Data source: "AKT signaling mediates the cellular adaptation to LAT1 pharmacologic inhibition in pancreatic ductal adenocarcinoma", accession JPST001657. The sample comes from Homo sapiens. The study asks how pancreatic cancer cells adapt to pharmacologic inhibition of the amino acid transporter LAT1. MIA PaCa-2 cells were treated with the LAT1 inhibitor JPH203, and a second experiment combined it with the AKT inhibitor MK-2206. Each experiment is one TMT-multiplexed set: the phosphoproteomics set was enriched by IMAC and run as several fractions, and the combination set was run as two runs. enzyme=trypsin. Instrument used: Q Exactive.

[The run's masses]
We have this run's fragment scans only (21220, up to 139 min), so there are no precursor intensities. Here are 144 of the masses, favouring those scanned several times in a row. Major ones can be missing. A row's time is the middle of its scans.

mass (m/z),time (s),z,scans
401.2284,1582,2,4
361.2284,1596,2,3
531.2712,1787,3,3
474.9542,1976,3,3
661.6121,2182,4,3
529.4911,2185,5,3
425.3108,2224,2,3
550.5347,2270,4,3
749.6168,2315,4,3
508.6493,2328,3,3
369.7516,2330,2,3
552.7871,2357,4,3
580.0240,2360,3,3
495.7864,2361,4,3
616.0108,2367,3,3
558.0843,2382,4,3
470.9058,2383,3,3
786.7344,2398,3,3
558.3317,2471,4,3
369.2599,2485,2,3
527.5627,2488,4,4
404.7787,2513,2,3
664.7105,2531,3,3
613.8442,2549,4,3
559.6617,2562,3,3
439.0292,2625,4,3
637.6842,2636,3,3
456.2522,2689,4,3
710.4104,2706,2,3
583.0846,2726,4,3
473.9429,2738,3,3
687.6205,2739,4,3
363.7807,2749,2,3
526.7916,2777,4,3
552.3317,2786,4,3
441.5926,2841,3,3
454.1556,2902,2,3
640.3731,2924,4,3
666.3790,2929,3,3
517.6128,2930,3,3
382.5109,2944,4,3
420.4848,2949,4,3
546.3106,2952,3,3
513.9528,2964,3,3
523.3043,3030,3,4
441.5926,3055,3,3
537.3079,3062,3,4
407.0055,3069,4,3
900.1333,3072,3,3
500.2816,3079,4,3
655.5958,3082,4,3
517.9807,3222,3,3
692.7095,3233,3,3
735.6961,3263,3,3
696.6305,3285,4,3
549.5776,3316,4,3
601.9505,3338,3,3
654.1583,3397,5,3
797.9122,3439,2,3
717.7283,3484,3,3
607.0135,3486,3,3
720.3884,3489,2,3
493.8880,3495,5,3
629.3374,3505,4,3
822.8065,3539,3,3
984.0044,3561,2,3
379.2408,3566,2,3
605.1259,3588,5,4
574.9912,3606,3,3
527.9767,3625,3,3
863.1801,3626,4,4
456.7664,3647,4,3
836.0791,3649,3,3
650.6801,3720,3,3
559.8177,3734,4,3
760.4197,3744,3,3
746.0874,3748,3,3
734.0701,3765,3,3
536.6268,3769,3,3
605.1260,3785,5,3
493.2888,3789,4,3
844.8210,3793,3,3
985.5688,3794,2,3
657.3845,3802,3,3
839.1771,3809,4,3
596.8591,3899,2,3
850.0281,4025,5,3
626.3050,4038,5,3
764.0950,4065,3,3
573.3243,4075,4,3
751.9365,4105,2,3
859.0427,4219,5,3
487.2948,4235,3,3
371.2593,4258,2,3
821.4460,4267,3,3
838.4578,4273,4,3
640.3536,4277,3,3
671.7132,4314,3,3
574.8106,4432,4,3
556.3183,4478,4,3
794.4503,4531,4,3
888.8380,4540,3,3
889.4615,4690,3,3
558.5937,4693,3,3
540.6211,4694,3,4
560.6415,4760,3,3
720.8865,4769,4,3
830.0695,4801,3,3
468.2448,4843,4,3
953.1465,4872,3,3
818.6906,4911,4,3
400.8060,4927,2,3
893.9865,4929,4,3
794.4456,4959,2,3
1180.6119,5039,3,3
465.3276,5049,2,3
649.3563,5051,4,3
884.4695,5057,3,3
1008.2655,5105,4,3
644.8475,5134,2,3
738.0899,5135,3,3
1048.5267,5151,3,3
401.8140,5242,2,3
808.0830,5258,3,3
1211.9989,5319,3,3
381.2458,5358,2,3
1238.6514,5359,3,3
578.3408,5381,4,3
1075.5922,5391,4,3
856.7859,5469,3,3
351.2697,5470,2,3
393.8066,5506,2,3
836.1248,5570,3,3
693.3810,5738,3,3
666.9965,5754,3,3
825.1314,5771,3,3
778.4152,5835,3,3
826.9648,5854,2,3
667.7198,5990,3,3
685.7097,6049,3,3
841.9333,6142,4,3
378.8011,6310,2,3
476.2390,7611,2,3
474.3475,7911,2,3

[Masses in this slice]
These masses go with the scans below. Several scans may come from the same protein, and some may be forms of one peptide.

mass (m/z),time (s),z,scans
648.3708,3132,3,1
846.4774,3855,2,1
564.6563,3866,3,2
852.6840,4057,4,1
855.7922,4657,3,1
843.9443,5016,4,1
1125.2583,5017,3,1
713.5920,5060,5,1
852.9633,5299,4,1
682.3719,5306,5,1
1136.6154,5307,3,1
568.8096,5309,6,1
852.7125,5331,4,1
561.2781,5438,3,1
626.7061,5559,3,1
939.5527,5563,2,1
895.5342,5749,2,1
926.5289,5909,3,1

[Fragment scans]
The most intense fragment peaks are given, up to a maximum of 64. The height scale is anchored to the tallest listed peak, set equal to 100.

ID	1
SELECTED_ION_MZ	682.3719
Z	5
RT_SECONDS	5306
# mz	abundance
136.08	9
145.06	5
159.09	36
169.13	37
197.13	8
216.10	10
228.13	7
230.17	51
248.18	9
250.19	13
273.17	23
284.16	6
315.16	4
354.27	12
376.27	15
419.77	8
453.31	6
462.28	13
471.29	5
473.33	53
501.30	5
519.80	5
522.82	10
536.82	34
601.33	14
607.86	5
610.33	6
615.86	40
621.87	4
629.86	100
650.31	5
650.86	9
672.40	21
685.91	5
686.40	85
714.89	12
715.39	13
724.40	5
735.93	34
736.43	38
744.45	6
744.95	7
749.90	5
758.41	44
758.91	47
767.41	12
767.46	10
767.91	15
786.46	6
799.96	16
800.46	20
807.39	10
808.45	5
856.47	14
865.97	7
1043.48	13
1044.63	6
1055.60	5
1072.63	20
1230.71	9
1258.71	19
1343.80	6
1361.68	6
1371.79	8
Peak annotations:
| m/z | ion |
|---|---|
| 136.08 | immonium Y |
| 145.06 | internal SG |
| 159.09 | immonium W |
| 169.13 | internal PV-CO |
| 197.13 | internal PV |
| 216.10 | internal SGA |
| 228.13 | internal VQ |
| 230.17 | cleaved tag |
| 284.16 | internal PVS |
| 315.16 | internal VSGA |
| 376.27 | y1 |
| 419.77 | b5++ |
| 462.28 | y7-H3PO4++ |
| 473.33 | y2 |
| 501.30 | b6++ |
| 519.80 | y8-H3PO4++ |
| 536.82 | b7++ |
| 601.33 | y9-H3PO4++ |
| 629.86 | b8++ |
| 650.31 | y9++ |
| 650.86 | y10-H3PO4++ |
| 686.40 | b9++ |
| 714.89 | y12-H3PO4++ |
| 715.39 | y12-H3PO4++ iso1 |
| 735.93 | b10++ |
| 736.43 | b10++ iso1 |
| 758.41 | y13-H3PO4++ |
| 758.91 | y13-H3PO4++ iso1 |
| 767.46 | y6-H3PO4 |
| 799.96 | b11++ |
| 800.46 | b11++ iso1 |
| 807.39 | y13++ |
| 856.47 | y15-H3PO4++ |
| 1044.63 | a7 |
| 1055.60 | b7-NH3 |
| 1072.63 | b7 |
| 1230.71 | a8 |
| 1258.71 | b8 |
| 1343.80 | a9 |
| 1371.79 | b9 |
Assignment: (+229.16)-LIRPEYAWIVQPVSGAVYDRPGAS(+79.97)PK(+229.16) (99%)
Protein: Nuclear pore complex protein Nup160 (NUP160, Q12769)

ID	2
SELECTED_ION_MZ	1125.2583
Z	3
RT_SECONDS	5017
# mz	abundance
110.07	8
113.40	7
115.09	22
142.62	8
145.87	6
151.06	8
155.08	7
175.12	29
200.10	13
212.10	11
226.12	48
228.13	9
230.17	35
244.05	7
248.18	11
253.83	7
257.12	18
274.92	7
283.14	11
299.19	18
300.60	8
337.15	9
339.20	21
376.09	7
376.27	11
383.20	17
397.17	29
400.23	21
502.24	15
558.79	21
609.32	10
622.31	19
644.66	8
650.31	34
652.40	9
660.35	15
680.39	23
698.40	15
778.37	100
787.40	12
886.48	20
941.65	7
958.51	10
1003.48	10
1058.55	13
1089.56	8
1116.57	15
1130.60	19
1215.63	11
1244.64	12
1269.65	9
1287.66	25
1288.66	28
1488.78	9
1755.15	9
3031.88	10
Peak annotations:
| m/z | ion |
|---|---|
| 155.08 | internal PG |
| 175.12 | y1 |
| 200.10 | internal AQ |
| 226.12 | internal QP |
| 228.13 | internal VQ |
| 230.17 | cleaved tag |
| 257.12 | internal GGAA |
| 339.20 | internal PQL |
| 383.20 | y3-NH3 |
| 397.17 | b1 |
| 400.23 | y3 |
| 622.31 | a4 |
| 650.31 | b4 |
| 680.39 | b5-H3PO4 |
| 778.37 | b5 |
| 787.40 | y7 |
| 886.48 | y8 |
| 1003.48 | b7 |
| 1058.55 | y10 |
| 1116.57 | b8 |
| 1215.63 | b9 |
| 1269.65 | y13-H2O |
| 1287.66 | y13 |
| 1288.66 | y13 iso1 |
Assignment: (+229.16)-S(+79.97)PGVQPQLVLGGAAQTASLGTATAVQTGTPQR picked at isotope +2 (85%); or something else (15%)
Protein: Transcription initiation factor TFIID subunit 4 (TAF4, O00268)

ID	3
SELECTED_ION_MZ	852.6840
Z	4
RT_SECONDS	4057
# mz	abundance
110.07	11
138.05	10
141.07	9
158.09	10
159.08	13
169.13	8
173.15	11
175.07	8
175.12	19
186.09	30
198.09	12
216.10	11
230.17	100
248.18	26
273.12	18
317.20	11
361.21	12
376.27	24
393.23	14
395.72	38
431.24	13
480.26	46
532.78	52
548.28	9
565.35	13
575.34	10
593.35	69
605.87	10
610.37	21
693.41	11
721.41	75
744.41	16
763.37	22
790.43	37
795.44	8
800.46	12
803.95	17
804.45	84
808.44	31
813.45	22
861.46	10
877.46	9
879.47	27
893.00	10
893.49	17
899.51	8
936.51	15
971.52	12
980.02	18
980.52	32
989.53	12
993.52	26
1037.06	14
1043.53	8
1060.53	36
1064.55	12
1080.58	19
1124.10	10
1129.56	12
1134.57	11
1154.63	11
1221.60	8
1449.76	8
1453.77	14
Peak annotations:
| m/z | ion |
|---|---|
| 141.07 | internal SA-H2O |
| 158.09 | y1-NH3 |
| 159.08 | internal SA |
| 175.07 | internal SS |
| 175.12 | y1 |
| 186.09 | internal AN |
| 198.09 | internal QS-H2O |
| 216.10 | internal QS |
| 230.17 | cleaved tag |
| 273.12 | internal SAN |
| 393.23 | b1 |
| 480.26 | b2 |
| 548.28 | y5 |
| 565.35 | a3 |
| 575.34 | b3-H2O |
| 593.35 | b3 |
| 693.41 | a4 |
| 721.41 | b4 |
| 763.37 | y7 |
| 790.43 | b5-H2O |
| 800.46 | y13-H3PO4++ |
| 808.44 | b5 |
| 861.46 | b6-H2O |
| 879.47 | b6 |
| 893.00 | y15-H3PO4++ |
| 893.49 | y15-H3PO4++ iso1 |
| 936.51 | y16-H3PO4++ |
| 980.02 | y17-H3PO4++ |
| 980.52 | y17-H3PO4++ iso1 |
| 993.52 | b7 |
| 1060.53 | y10 |
| 1064.55 | b8 |
| 1129.56 | y11-H3PO4 |
| 1221.60 | b10-NH3 |
Assignment: (+229.16)-YSLQSANASSLSSGQLK(+229.16)S(+79.97)PSLSQSQASR (98%)
Protein: Activity-dependent neuroprotector homeobox protein (ADNP, Q9H2P0)

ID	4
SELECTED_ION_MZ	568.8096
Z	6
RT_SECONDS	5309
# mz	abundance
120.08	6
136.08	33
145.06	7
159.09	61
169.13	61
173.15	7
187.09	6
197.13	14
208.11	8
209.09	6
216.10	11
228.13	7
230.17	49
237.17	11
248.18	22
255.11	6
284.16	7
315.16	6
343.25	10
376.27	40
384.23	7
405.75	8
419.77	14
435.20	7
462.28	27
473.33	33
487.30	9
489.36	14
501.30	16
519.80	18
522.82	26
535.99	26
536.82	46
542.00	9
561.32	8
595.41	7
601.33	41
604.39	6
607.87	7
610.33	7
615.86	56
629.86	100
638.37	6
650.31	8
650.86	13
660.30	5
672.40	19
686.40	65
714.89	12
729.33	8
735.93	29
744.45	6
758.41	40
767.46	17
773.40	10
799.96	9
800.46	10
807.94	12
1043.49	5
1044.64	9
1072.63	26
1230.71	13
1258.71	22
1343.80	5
Same neutral mass as scan 1, in a different charge state and at about the same time. Recurring here: scan 1's b8, b8++, b9++, b10++, b11++, y1, y2 and y9++.
Peak annotations:
| m/z | ion |
|---|---|
| 136.08 | immonium Y |
| 145.06 | internal SG |
| 159.09 | immonium W |
| 169.13 | internal PV-CO |
| 197.13 | internal PV |
| 216.10 | internal SGA |
| 228.13 | internal VQ |
| 230.17 | cleaved tag |
| 237.17 | y2++ |
| 284.16 | internal PVS |
| 315.16 | internal VSGA |
| 343.25 | b1 |
| 376.27 | y1 |
| 384.23 | y6-H3PO4++ |
| 419.77 | b5++ |
| 435.20 | internal YDR |
| 462.28 | y7-H3PO4++ |
| 473.33 | y2 |
| 501.30 | b6++ |
| 519.80 | y8-H3PO4++ |
| 536.82 | b7++ |
| 595.41 | b3-NH3 |
| 601.33 | y9-H3PO4++ |
| 629.86 | b8++ |
| 650.31 | y9++ |
| 650.86 | y10-H3PO4++ |
| 686.40 | b9++ |
| 714.89 | y12-H3PO4++ |
| 735.93 | b10++ |
| 758.41 | y13-H3PO4++ |
| 767.46 | y6-H3PO4 |
| 799.96 | b11++ |
| 800.46 | b11++ iso1 |
| 807.94 | y14-H3PO4++ |
| 1044.64 | a7 |
| 1072.63 | b7 |
| 1230.71 | a8 |
| 1258.71 | b8 |
Assignment: (+229.16)-LIRPEYAWIVQPVSGAVYDRPGAS(+79.97)PK(+229.16) (99%)
Protein: Nuclear pore complex protein Nup160 (NUP160, Q12769)

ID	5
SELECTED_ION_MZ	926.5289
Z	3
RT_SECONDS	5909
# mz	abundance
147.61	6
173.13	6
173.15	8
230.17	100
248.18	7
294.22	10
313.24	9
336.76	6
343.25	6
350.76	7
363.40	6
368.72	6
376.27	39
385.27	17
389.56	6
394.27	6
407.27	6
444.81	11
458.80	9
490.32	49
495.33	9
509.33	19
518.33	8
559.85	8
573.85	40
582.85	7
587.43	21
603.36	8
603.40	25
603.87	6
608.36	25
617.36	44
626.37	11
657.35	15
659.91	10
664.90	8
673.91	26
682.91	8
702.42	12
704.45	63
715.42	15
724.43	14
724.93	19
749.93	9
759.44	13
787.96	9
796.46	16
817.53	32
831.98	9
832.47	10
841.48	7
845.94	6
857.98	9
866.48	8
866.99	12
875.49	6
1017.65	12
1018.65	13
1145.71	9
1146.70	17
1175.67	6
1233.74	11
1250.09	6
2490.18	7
Peak annotations:
| m/z | ion |
|---|---|
| 230.17 | cleaved tag |
| 294.22 | b1++ |
| 350.76 | b2++ |
| 376.27 | y1 |
| 385.27 | b3-H2O++ |
| 394.27 | b3++ |
| 458.80 | b4-H2O++ |
| 490.32 | y2 |
| 509.33 | y7++ |
| 518.33 | b5++ |
| 573.85 | b6-H2O++ |
| 582.85 | b6++ |
| 587.43 | b1 |
| 603.40 | y3 |
| 608.36 | y10-NH3++ |
| 617.36 | b7-H3PO4++ |
| 657.35 | b7-H2O++ |
| 673.91 | b8-H3PO4++ |
| 704.45 | y4 |
| 715.42 | y12-NH3++ |
| 724.43 | b9-H3PO4++ |
| 724.93 | b9-H3PO4++ iso1 |
| 796.46 | b11-H3PO4++ |
| 817.53 | y5 |
| 831.98 | b12-H3PO4++ |
| 832.47 | b12-H3PO4++ iso1 |
| 875.49 | b13-H3PO4++ |
| 1017.65 | y7 |
| 1018.65 | y7 iso1 |
| 1145.71 | y9 |
Assignment: (+229.16)-K(+229.16)LSFTES(+79.97)LTSGASLLTLNK(+229.16) (75%); or (+229.16)-K(+229.16)LSFTESLT(+79.97)SGASLLTLNK(+229.16) (15%); or (+229.16)-K(+229.16)LS(+79.97)FTESLTSGASLLTLNK(+229.16) (5%)
Protein: Nuclear factor NF-kappa-B p105 subunit (NFKB1, P19838)

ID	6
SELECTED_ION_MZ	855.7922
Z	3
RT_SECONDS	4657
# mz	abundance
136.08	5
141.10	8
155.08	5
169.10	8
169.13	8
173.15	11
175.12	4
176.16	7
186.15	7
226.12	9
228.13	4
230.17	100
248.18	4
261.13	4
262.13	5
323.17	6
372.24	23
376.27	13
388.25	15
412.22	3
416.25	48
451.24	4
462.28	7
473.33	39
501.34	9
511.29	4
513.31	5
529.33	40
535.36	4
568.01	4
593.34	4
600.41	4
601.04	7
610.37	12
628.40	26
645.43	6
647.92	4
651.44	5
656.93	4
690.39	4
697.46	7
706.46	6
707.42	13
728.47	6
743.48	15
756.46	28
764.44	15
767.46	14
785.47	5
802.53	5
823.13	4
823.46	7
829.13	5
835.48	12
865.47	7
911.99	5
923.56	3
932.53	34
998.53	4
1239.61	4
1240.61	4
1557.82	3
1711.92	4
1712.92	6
Compared with scan 4, the neutral mass is about 842.46 Da lighter. The peaks in common include scan 4's y1 and y2. Shifted by that mass: scan 4's b8 to 416.25 (b1 here).
Peak annotations:
| m/z | ion |
|---|---|
| 136.08 | immonium Y |
| 226.12 | internal PGA |
| 228.13 | internal GAV |
| 230.17 | cleaved tag |
| 376.27 | y1 |
| 388.25 | a1 |
| 412.22 | internal QPVS |
| 416.25 | b1 |
| 462.28 | y7-H3PO4++ |
| 473.33 | y2 |
| 501.34 | a2 |
| 511.29 | internal PVSGAV |
| 529.33 | b2 |
| 600.41 | a3 |
| 628.40 | b3 |
| 728.47 | a4 |
| 756.46 | b4 |
| 767.46 | y6-H3PO4 |
| 823.13 | parent-H3PO4+++ |
| 823.46 | parent-H3PO4+++ iso1 |
| 923.56 | y7-H3PO4 |
| 1711.92 | y15-H3PO4 |
| 1712.92 | y15-H3PO4 iso1 |
Assignment: (+229.16)-WIVQPVSGAVYDRPGAS(+79.97)PK(+229.16) (85%); or something else (15%)
Protein: Nuclear pore complex protein Nup160 (NUP160, Q12769)

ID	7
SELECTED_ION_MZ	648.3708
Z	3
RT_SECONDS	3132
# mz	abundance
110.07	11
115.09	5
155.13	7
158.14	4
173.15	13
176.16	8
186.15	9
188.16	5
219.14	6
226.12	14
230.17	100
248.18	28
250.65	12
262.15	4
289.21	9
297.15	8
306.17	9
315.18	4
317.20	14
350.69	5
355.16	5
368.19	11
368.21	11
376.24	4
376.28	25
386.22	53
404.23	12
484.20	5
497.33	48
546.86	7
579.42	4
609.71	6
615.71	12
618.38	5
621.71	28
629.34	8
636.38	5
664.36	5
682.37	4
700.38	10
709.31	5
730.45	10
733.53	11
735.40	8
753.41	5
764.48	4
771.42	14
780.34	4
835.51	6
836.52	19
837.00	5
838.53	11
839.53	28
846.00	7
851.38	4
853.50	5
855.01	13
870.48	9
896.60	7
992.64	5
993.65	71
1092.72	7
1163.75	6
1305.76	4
Peak annotations:
| m/z | ion |
|---|---|
| 230.17 | cleaved tag |
| 289.21 | a1 |
| 297.15 | internal PQA |
| 317.20 | b1 |
| 368.19 | internal PQAA |
| 376.28 | y1 |
| 386.22 | b2-H3PO4 |
| 484.20 | b2 |
| 497.33 | y4++ |
| 546.86 | y5++ |
| 615.71 | parent-H3PO4+++ |
| 618.38 | internal PYK(+229.16) |
| 682.37 | b5-H3PO4 |
| 709.31 | b4 |
| 730.45 | y9++ |
| 733.53 | y2 |
| 753.41 | b6-H3PO4 |
| 851.38 | b6 |
| 896.60 | y3 |
| 993.65 | y4 |
| 1092.72 | y5 |
| 1163.75 | y6 |
Assignment: (+229.16)-SS(+79.97)PQAAVPYK(+229.16)K(+229.16) (99%)
Protein: Activity-dependent neuroprotector homeobox protein (ADNP, Q9H2P0)

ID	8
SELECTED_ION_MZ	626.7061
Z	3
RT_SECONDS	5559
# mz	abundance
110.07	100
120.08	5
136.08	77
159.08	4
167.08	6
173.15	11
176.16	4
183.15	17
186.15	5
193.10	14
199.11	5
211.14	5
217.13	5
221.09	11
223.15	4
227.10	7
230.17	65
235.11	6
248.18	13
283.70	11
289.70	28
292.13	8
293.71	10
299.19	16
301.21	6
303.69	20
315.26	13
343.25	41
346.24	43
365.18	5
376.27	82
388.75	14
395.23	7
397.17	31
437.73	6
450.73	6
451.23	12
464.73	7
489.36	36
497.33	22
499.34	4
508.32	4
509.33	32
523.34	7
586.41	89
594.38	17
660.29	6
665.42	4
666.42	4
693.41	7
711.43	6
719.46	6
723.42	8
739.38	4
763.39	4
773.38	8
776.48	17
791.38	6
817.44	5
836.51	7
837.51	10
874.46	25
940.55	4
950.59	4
Peak annotations:
| m/z | ion |
|---|---|
| 136.08 | immonium Y |
| 183.15 | internal PL-CO |
| 193.10 | internal GY-CO |
| 211.14 | internal PL |
| 221.09 | internal GY |
| 230.17 | cleaved tag |
| 235.11 | internal YA |
| 292.13 | internal GYA |
| 293.71 | y3++ |
| 315.26 | a1 |
| 343.25 | b1 |
| 376.27 | y1 |
| 489.36 | y2 |
| 509.33 | b3-H3PO4 |
| 586.41 | y3 |
| 719.46 | b5-H3PO4 |
| 776.48 | b6-H3PO4 |
| 817.44 | b5 |
| 874.46 | b6 |
Assignment: (+229.16)-IPS(+79.97)PLGYAAIPIK(+229.16) (90%)
Protein: Ribosomal RNA-processing protein 7 homolog A (RRP7A, Q9Y3A4)

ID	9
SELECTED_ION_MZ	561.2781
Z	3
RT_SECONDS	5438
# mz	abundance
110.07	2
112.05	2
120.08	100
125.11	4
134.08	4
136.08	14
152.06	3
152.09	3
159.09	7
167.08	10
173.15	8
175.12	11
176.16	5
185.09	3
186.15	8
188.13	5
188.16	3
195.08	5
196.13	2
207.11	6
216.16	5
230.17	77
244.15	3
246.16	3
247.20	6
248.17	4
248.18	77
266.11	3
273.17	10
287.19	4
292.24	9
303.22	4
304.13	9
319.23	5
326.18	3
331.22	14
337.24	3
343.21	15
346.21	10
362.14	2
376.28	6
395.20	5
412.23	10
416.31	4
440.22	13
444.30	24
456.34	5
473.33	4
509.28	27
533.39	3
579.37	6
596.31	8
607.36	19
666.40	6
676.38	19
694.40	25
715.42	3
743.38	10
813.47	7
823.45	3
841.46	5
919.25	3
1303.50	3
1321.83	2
Peak annotations:
| m/z | ion |
|---|---|
| 120.08 | immonium F |
| 136.08 | immonium Y |
| 167.08 | internal SP-H2O |
| 175.12 | y1 |
| 185.09 | internal SP |
| 230.17 | cleaved tag |
| 303.22 | a1 |
| 304.13 | y5++ |
| 326.18 | y3-NH3 |
| 331.22 | b1 |
| 343.21 | y3 |
| 412.23 | y4-H3PO4 |
| 416.31 | a2 |
| 444.30 | b2 |
| 509.28 | y5-H3PO4 |
| 579.37 | a3 |
| 596.31 | y6-H3PO4 |
| 607.36 | b3 |
| 666.40 | a4 |
| 676.38 | b4-H2O |
| 694.40 | b4 |
| 743.38 | y7-H3PO4 |
| 813.47 | a5 |
| 823.45 | b5-H2O |
| 841.46 | b5 |
Assignment: (+229.16)-TLYSFFSPS(+79.97)PAR (98%)
Protein: Uracil-DNA glycosylase (UNG, P13051)

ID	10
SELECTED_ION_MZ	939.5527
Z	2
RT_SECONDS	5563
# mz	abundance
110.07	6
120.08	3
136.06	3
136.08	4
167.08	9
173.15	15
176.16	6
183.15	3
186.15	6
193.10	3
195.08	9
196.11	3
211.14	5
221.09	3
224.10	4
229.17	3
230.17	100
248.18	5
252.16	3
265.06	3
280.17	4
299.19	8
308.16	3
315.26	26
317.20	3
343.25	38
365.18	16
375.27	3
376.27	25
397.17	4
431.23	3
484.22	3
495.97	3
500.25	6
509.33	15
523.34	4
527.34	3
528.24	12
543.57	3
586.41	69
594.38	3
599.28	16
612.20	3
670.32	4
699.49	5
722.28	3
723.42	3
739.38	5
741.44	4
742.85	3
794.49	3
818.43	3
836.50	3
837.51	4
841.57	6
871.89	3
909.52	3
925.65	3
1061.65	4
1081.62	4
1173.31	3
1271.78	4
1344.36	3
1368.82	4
The same neutral mass as scan 8, at another charge and at about the same time. The peaks in common include scan 8's b1, y1 and y3.
Peak annotations:
| m/z | ion |
|---|---|
| 136.08 | immonium Y |
| 230.17 | cleaved tag |
| 315.26 | a1 |
| 343.25 | b1 |
| 376.27 | y1 |
| 431.23 | internal PLGY |
| 509.33 | b3-H3PO4 |
| 586.41 | y3 |
| 699.49 | y4 |
| 841.57 | y6 |
| 1061.65 | y8 |
| 1081.62 | b9-H3PO4 |
| 1271.78 | y10 |
Assignment: (+229.16)-IPS(+79.97)PLGYAAIPIK(+229.16) (99%)
Protein: Ribosomal RNA-processing protein 7 homolog A (RRP7A, Q9Y3A4)

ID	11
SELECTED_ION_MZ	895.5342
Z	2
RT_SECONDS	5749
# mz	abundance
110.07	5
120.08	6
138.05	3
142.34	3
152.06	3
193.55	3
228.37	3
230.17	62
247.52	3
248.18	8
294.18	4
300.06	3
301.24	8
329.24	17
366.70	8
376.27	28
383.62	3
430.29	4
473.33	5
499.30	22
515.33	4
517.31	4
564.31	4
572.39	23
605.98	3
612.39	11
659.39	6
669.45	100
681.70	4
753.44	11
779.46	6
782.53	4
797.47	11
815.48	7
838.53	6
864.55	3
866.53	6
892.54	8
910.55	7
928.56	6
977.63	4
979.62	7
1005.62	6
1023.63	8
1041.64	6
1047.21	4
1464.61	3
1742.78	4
Peak annotations:
| m/z | ion |
|---|---|
| 230.17 | cleaved tag |
| 294.18 | internal PPV |
| 301.24 | a1 |
| 329.24 | b1 |
| 376.27 | y1 |
| 430.29 | b2 |
| 499.30 | b3-H3PO4 |
| 572.39 | y3 |
| 612.39 | b4-H3PO4 |
| 669.45 | y4 |
| 782.53 | y5 |
| 797.47 | b6-H3PO4 |
| 910.55 | b7-H3PO4 |
| 1023.63 | b8-H3PO4 |
Assignment: (+229.16)-VTS(+79.97)LANLIPPVK(+229.16) (98%)
Protein: Rho guanine nucleotide exchange factor 3 (ARHGEF3, Q9NR81)

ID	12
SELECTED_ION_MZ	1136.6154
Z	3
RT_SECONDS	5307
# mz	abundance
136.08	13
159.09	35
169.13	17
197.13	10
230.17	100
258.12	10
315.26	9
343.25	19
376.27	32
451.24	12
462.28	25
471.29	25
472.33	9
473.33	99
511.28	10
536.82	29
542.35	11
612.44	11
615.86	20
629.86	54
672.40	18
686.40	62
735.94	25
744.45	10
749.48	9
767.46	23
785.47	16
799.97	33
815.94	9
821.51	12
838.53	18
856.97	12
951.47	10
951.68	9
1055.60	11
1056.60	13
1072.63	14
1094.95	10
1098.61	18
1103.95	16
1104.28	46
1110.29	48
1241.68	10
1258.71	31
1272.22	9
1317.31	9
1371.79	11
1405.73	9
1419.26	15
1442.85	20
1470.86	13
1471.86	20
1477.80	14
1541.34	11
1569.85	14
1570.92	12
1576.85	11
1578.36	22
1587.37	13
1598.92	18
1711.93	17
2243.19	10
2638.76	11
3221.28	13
Same neutral mass as scan 1, at another charge and at about the same time. A modification may sit on another residue here, which would move the fragments between the two sites. Shared peaks include that scan's b8, b8++, b9, b9++, b10++, b11++, y1 and y2.
Peak annotations:
| m/z | ion |
|---|---|
| 136.08 | immonium Y |
| 159.09 | immonium W |
| 169.13 | internal PV-CO |
| 197.13 | internal PV |
| 230.17 | cleaved tag |
| 258.12 | internal AW |
| 315.26 | a1 |
| 343.25 | b1 |
| 376.27 | y1 |
| 462.28 | y7-H2O++ |
| 471.29 | y7++ |
| 473.33 | y2 |
| 536.82 | b7++ |
| 542.35 | y3-H2O |
| 612.44 | b3 |
| 629.86 | b8++ |
| 686.40 | b9++ |
| 735.94 | b10++ |
| 767.46 | y6-H2O |
| 785.47 | y6 |
| 799.97 | b11++ |
| 821.51 | b5-NH3 |
| 838.53 | b5 |
| 1055.60 | b7-NH3 |
| 1056.60 | y8 |
| 1072.63 | b7 |
| 1103.95 | parent-H3PO4+++ |
| 1104.28 | parent-H3PO4+++ iso1 |
| 1241.68 | b8-NH3 |
| 1258.71 | b8 |
| 1371.79 | b9 |
| 1419.26 | b24-H3PO4++ |
| 1470.86 | b10 |
| 1471.86 | b10 iso1 |
| 1570.92 | a11 |
| 1598.92 | b11 |
| 1711.93 | y15-H3PO4 |
Assignment: (+229.16)-LIRPEYAWIVQPVS(+79.97)GAVYDRPGASPK(+229.16) (70%); or (+229.16)-LIRPEYAWIVQPVSGAVYDRPGAS(+79.97)PK(+229.16) (30%)
Protein: Nuclear pore complex protein Nup160 (NUP160, Q12769)

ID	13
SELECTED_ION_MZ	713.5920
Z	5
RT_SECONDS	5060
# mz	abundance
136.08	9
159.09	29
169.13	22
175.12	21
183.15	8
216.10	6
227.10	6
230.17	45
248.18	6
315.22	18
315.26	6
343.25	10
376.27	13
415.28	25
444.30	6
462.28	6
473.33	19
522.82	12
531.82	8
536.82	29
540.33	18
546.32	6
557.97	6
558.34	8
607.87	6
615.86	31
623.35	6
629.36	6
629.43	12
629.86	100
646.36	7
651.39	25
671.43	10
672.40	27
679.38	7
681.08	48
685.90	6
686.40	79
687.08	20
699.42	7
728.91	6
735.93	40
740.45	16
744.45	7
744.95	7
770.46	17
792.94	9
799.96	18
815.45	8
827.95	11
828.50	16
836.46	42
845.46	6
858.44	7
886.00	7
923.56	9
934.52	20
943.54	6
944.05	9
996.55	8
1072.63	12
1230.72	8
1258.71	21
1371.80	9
Relative to scan 1, this peptide measures about 156.10 Da heavier. Shared peaks include scan 1's b7, b7++, b8, b8++, b9, b9++, b10++ and b11++. Moved by the same mass: scan 1's y2 to 629.43 (y3 here).
Peak annotations:
| m/z | ion |
|---|---|
| 136.08 | immonium Y |
| 159.09 | immonium W |
| 175.12 | y1 |
| 216.10 | internal SGA |
| 227.10 | internal PE |
| 230.17 | cleaved tag |
| 315.22 | y3++ |
| 315.26 | a1 |
| 343.25 | b1 |
| 462.28 | y7-H3PO4++ |
| 536.82 | b7++ |
| 540.33 | y8-H3PO4++ |
| 629.43 | y3 |
| 629.86 | b8++ |
| 679.38 | y10-H3PO4++ |
| 686.40 | b9++ |
| 728.91 | y11-H3PO4++ |
| 735.93 | b10++ |
| 792.94 | y13-H3PO4++ |
| 799.96 | b11++ |
| 836.46 | y14-H3PO4++ |
| 886.00 | y15-H3PO4++ |
| 923.56 | y7-H3PO4 |
| 934.52 | y16-H3PO4++ |
| 1072.63 | b7 |
| 1230.72 | a8 |
| 1258.71 | b8 |
| 1371.80 | b9 |
Assignment: (+229.16)-LIRPEYAWIVQPVSGAVYDRPGAS(+79.97)PK(+229.16)R (99%)
Protein: Nuclear pore complex protein Nup160 (NUP160, Q12769)

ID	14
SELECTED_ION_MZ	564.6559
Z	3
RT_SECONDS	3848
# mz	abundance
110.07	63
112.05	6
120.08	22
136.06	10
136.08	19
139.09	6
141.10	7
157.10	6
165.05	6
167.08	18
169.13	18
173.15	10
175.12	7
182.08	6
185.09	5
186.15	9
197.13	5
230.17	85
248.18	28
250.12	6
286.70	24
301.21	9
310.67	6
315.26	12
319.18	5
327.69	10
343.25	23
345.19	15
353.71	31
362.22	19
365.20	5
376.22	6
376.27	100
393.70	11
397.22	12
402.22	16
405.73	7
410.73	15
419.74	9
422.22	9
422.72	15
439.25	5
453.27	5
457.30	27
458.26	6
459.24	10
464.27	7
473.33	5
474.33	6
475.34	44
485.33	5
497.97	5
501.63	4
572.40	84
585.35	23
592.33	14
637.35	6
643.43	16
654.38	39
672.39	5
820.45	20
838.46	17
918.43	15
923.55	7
Peak annotations:
| m/z | ion |
|---|---|
| 230.17 | cleaved tag |
| 286.70 | y3++ |
| 315.26 | a1 |
| 343.25 | b1 |
| 376.27 | y1 |
| 457.30 | b2 |
| 475.34 | y2 |
| 572.40 | y3 |
| 585.35 | b3 |
| 643.43 | y4 |
| 654.38 | b4-H3PO4 |
| 838.46 | b6-H3PO4 |
| 918.43 | b6-H2O |
Assignment: (+229.16)-LNQS(+79.97)PSLAPVK(+229.16) (99%)
Protein: Activity-dependent neuroprotector homeobox protein (ADNP, Q9H2P0)

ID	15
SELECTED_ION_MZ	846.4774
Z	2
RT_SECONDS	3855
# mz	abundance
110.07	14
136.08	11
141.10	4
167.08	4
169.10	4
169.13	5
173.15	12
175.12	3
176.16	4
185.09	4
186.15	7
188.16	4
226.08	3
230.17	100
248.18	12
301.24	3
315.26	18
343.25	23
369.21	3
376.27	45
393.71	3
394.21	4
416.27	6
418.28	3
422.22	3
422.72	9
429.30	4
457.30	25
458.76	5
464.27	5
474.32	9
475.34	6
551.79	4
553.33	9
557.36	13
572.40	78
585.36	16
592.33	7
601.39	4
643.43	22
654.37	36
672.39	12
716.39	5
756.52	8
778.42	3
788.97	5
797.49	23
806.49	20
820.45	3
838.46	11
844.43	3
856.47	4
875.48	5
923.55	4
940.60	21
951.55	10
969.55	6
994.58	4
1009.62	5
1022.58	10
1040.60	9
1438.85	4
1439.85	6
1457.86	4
The same neutral mass as scan 14, at another charge and at about the same time. The peaks in common include that scan's b1, b2, b3, y1, y2, y3 and y4.
Peak annotations:
| m/z | ion |
|---|---|
| 141.10 | internal AP-CO |
| 167.08 | internal PS-H2O |
| 169.10 | internal AP |
| 185.09 | internal PS |
| 230.17 | cleaved tag |
| 315.26 | a1 |
| 343.25 | b1 |
| 369.21 | internal PSLA |
| 376.27 | y1 |
| 429.30 | a2 |
| 457.30 | b2 |
| 475.34 | y2 |
| 557.36 | a3 |
| 572.40 | y3 |
| 585.36 | b3 |
| 643.43 | y4 |
| 654.37 | b4-H3PO4 |
| 756.52 | y5 |
| 797.49 | parent-H3PO4++ |
| 838.46 | b6-H3PO4 |
| 940.60 | y7 |
| 951.55 | b7-H3PO4 |
| 1009.62 | y8-H3PO4 |
| 1022.58 | b8-H3PO4 |
Assignment: (+229.16)-LNQS(+79.97)PSLAPVK(+229.16) (95%)
Protein: Activity-dependent neuroprotector homeobox protein (ADNP, Q9H2P0)

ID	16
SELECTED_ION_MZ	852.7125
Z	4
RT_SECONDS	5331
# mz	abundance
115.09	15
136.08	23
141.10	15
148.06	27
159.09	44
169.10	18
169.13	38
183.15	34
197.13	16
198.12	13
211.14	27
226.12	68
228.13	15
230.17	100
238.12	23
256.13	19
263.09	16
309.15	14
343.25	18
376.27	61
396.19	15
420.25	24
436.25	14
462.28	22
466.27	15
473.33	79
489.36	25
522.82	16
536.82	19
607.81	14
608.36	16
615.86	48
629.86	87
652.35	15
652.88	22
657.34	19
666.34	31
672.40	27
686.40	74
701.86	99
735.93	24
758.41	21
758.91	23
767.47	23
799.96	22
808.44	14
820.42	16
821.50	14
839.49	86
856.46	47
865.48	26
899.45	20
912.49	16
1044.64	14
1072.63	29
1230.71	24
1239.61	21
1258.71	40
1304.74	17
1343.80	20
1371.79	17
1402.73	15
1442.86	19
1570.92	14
Same neutral mass as scan 1, at another charge and at about the same time. Shared peaks include that scan's b8, b8++, b9, b9++, b10++, b11++, y1 and y2.
Peak annotations:
| m/z | ion |
|---|---|
| 136.08 | immonium Y |
| 159.09 | immonium W |
| 169.13 | internal PV-CO |
| 197.13 | internal PV |
| 198.12 | internal QP-CO |
| 226.12 | internal QP |
| 228.13 | internal VQ |
| 230.17 | cleaved tag |
| 343.25 | b1 |
| 376.27 | y1 |
| 462.28 | y7-H3PO4++ |
| 473.33 | y2 |
| 536.82 | b7++ |
| 629.86 | b8++ |
| 686.40 | b9++ |
| 735.93 | b10++ |
| 758.41 | y13-H3PO4++ |
| 758.91 | y13-H3PO4++ iso1 |
| 799.96 | b11++ |
| 821.50 | b5-NH3 |
| 839.49 | b12-H2O++ |
| 856.46 | y15-H3PO4++ |
| 1044.64 | a7 |
| 1072.63 | b7 |
| 1230.71 | a8 |
| 1258.71 | b8 |
| 1343.80 | a9 |
| 1371.79 | b9 |
Assignment: (+229.16)-LIRPEYAWIVQPVSGAVYDRPGAS(+79.97)PK(+229.16) (90%)
Protein: Nuclear pore complex protein Nup160 (NUP160, Q12769)

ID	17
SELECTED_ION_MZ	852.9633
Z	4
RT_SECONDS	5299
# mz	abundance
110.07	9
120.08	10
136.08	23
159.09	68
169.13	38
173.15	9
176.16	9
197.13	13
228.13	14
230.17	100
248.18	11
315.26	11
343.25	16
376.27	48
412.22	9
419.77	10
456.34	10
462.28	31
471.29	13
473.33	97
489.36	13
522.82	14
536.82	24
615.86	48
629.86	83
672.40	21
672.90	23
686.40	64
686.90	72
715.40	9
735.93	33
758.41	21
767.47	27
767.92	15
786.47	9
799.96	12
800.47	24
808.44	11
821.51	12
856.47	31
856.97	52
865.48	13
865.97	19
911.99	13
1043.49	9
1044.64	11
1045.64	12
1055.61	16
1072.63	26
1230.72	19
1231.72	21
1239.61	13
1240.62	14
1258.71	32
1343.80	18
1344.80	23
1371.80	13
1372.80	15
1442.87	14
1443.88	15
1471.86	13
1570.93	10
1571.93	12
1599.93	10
Peak annotations:
| m/z | ion |
|---|---|
| 136.08 | immonium Y |
| 159.09 | immonium W |
| 169.13 | internal PV-CO |
| 197.13 | internal PV |
| 228.13 | internal VQ |
| 230.17 | cleaved tag |
| 315.26 | a1 |
| 343.25 | b1 |
| 376.27 | y1 |
| 412.22 | internal QPVS |
| 419.77 | b5++ |
| 456.34 | b2 |
| 462.28 | y7-H3PO4++ |
| 473.33 | y2 |
| 536.82 | b7++ |
| 629.86 | b8++ |
| 686.40 | b9++ |
| 686.90 | b9++ iso1 |
| 735.93 | b10++ |
| 758.41 | y13-H3PO4++ |
| 767.47 | y6-H3PO4 |
| 799.96 | b11++ |
| 800.47 | b11++ iso1 |
| 821.51 | b5-NH3 |
| 856.47 | y15-H3PO4++ |
| 856.97 | y15-H3PO4++ iso1 |
| 1044.64 | a7 |
| 1045.64 | a7 iso1 |
| 1055.61 | b7-NH3 |
| 1072.63 | b7 |
| 1230.72 | a8 |
| 1231.72 | a8 iso1 |
| 1258.71 | b8 |
| 1343.80 | a9 |
| 1344.80 | a9 iso1 |
| 1371.80 | b9 |
| 1372.80 | b9 iso1 |
Assignment: (+229.16)-LIRPEYAWIVQPVSGAVYDRPGAS(+79.97)PK(+229.16) picked at isotope +1 (95%)
Protein: Nuclear pore complex protein Nup160 (NUP160, Q12769)

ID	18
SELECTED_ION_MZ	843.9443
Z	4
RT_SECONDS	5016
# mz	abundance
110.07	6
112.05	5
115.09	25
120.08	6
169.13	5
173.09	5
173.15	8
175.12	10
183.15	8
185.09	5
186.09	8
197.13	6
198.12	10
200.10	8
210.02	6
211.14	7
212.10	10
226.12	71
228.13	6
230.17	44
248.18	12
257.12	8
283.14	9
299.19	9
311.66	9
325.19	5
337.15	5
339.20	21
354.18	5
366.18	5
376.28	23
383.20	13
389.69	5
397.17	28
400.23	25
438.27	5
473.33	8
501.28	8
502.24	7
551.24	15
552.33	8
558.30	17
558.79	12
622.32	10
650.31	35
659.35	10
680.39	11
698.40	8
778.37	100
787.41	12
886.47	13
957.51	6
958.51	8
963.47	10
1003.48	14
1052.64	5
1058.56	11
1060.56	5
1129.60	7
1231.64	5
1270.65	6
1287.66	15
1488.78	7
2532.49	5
Peak annotations:
| m/z | ion |
|---|---|
| 173.09 | internal TA |
| 175.12 | y1 |
| 186.09 | internal GGA |
| 198.12 | internal QP-CO |
| 200.10 | internal AQ |
| 226.12 | internal QP |
| 228.13 | internal VQ |
| 230.17 | cleaved tag |
| 257.12 | internal GGAA |
| 325.19 | internal VQP |
| 339.20 | internal PQL |
| 354.18 | internal QPQ |
| 383.20 | y3-NH3 |
| 397.17 | b1 |
| 400.23 | y3 |
| 438.27 | internal PQLV |
| 501.28 | y4 |
| 551.24 | b3 |
| 552.33 | b4-H3PO4 |
| 558.30 | y5 |
| 622.32 | a4 |
| 650.31 | b4 |
| 659.35 | y6 |
| 680.39 | b5-H3PO4 |
| 778.37 | b5 |
| 787.41 | y7 |
| 886.47 | y8 |
| 957.51 | y9 |
| 958.51 | y9 iso1 |
| 1003.48 | b7 |
| 1058.56 | y10 |
| 1129.60 | y11 |
| 1287.66 | y13 |
Assignment: (+229.16)-S(+79.97)PGVQPQLVLGGAAQTASLGTATAVQTGTPQR picked at isotope +1 (95%)
Protein: Transcription initiation factor TFIID subunit 4 (TAF4, O00268)

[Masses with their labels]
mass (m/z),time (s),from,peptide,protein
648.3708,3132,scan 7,(+229.16)-SS(+79.97)PQAAVPYK(+229.16)K(+229.16),ADNP
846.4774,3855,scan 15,(+229.16)-LNQS(+79.97)PSLAPVK(+229.16),ADNP
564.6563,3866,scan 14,(+229.16)-LNQS(+79.97)PSLAPVK(+229.16),ADNP
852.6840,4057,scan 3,(+229.16)-YSLQSANASSLSSGQLK(+229.16)S(+79.97)PSLSQSQASR,ADNP
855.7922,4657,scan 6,(+229.16)-WIVQPVSGAVYDRPGAS(+79.97)PK(+229.16),NUP160
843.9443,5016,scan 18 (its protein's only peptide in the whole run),(+229.16)-S(+79.97)PGVQPQLVLGGAAQTASLGTATAVQTGTPQR picked at isotope +1,TAF4 (rests on one peptide)
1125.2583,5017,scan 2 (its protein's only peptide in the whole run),(+229.16)-S(+79.97)PGVQPQLVLGGAAQTASLGTATAVQTGTPQR picked at isotope +2,TAF4 (rests on one peptide)
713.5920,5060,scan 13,(+229.16)-LIRPEYAWIVQPVSGAVYDRPGAS(+79.97)PK(+229.16)R,NUP160
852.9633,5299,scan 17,(+229.16)-LIRPEYAWIVQPVSGAVYDRPGAS(+79.97)PK(+229.16) picked at isotope +1,NUP160
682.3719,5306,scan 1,(+229.16)-LIRPEYAWIVQPVSGAVYDRPGAS(+79.97)PK(+229.16),NUP160
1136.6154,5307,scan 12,(+229.16)-LIRPEYAWIVQPVS(+79.97)GAVYDRPGASPK(+229.16) (site uncertain),NUP160
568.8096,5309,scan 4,(+229.16)-LIRPEYAWIVQPVSGAVYDRPGAS(+79.97)PK(+229.16),NUP160
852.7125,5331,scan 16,(+229.16)-LIRPEYAWIVQPVSGAVYDRPGAS(+79.97)PK(+229.16),NUP160
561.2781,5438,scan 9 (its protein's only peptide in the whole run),(+229.16)-TLYSFFSPS(+79.97)PAR,UNG (rests on one peptide)
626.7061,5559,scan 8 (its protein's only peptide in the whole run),(+229.16)-IPS(+79.97)PLGYAAIPIK(+229.16),RRP7A (rests on one peptide)
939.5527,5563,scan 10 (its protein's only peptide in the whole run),(+229.16)-IPS(+79.97)PLGYAAIPIK(+229.16),RRP7A (rests on one peptide)
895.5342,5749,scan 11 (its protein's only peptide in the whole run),(+229.16)-VTS(+79.97)LANLIPPVK(+229.16),ARHGEF3 (rests on one peptide)
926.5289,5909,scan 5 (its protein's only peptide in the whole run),(+229.16)-K(+229.16)LSFTES(+79.97)LTSGASLLTLNK(+229.16) (site uncertain),NFKB1 (rests on one peptide)

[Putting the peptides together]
- Scans 1, 4, 6, 12, 13, 16 and 17: 3 peptides of Nuclear pore complex protein Nup160 (NUP160, Q12769). These scans cover residues 1134-1160 of its 1436 residues.
- Scans 3, 7, 14 and 15: 3 peptides of Activity-dependent neuroprotector homeobox protein (ADNP, Q9H2P0). These scans cover residues 392-419, 607-617 and 706-716 of its 1102 residues.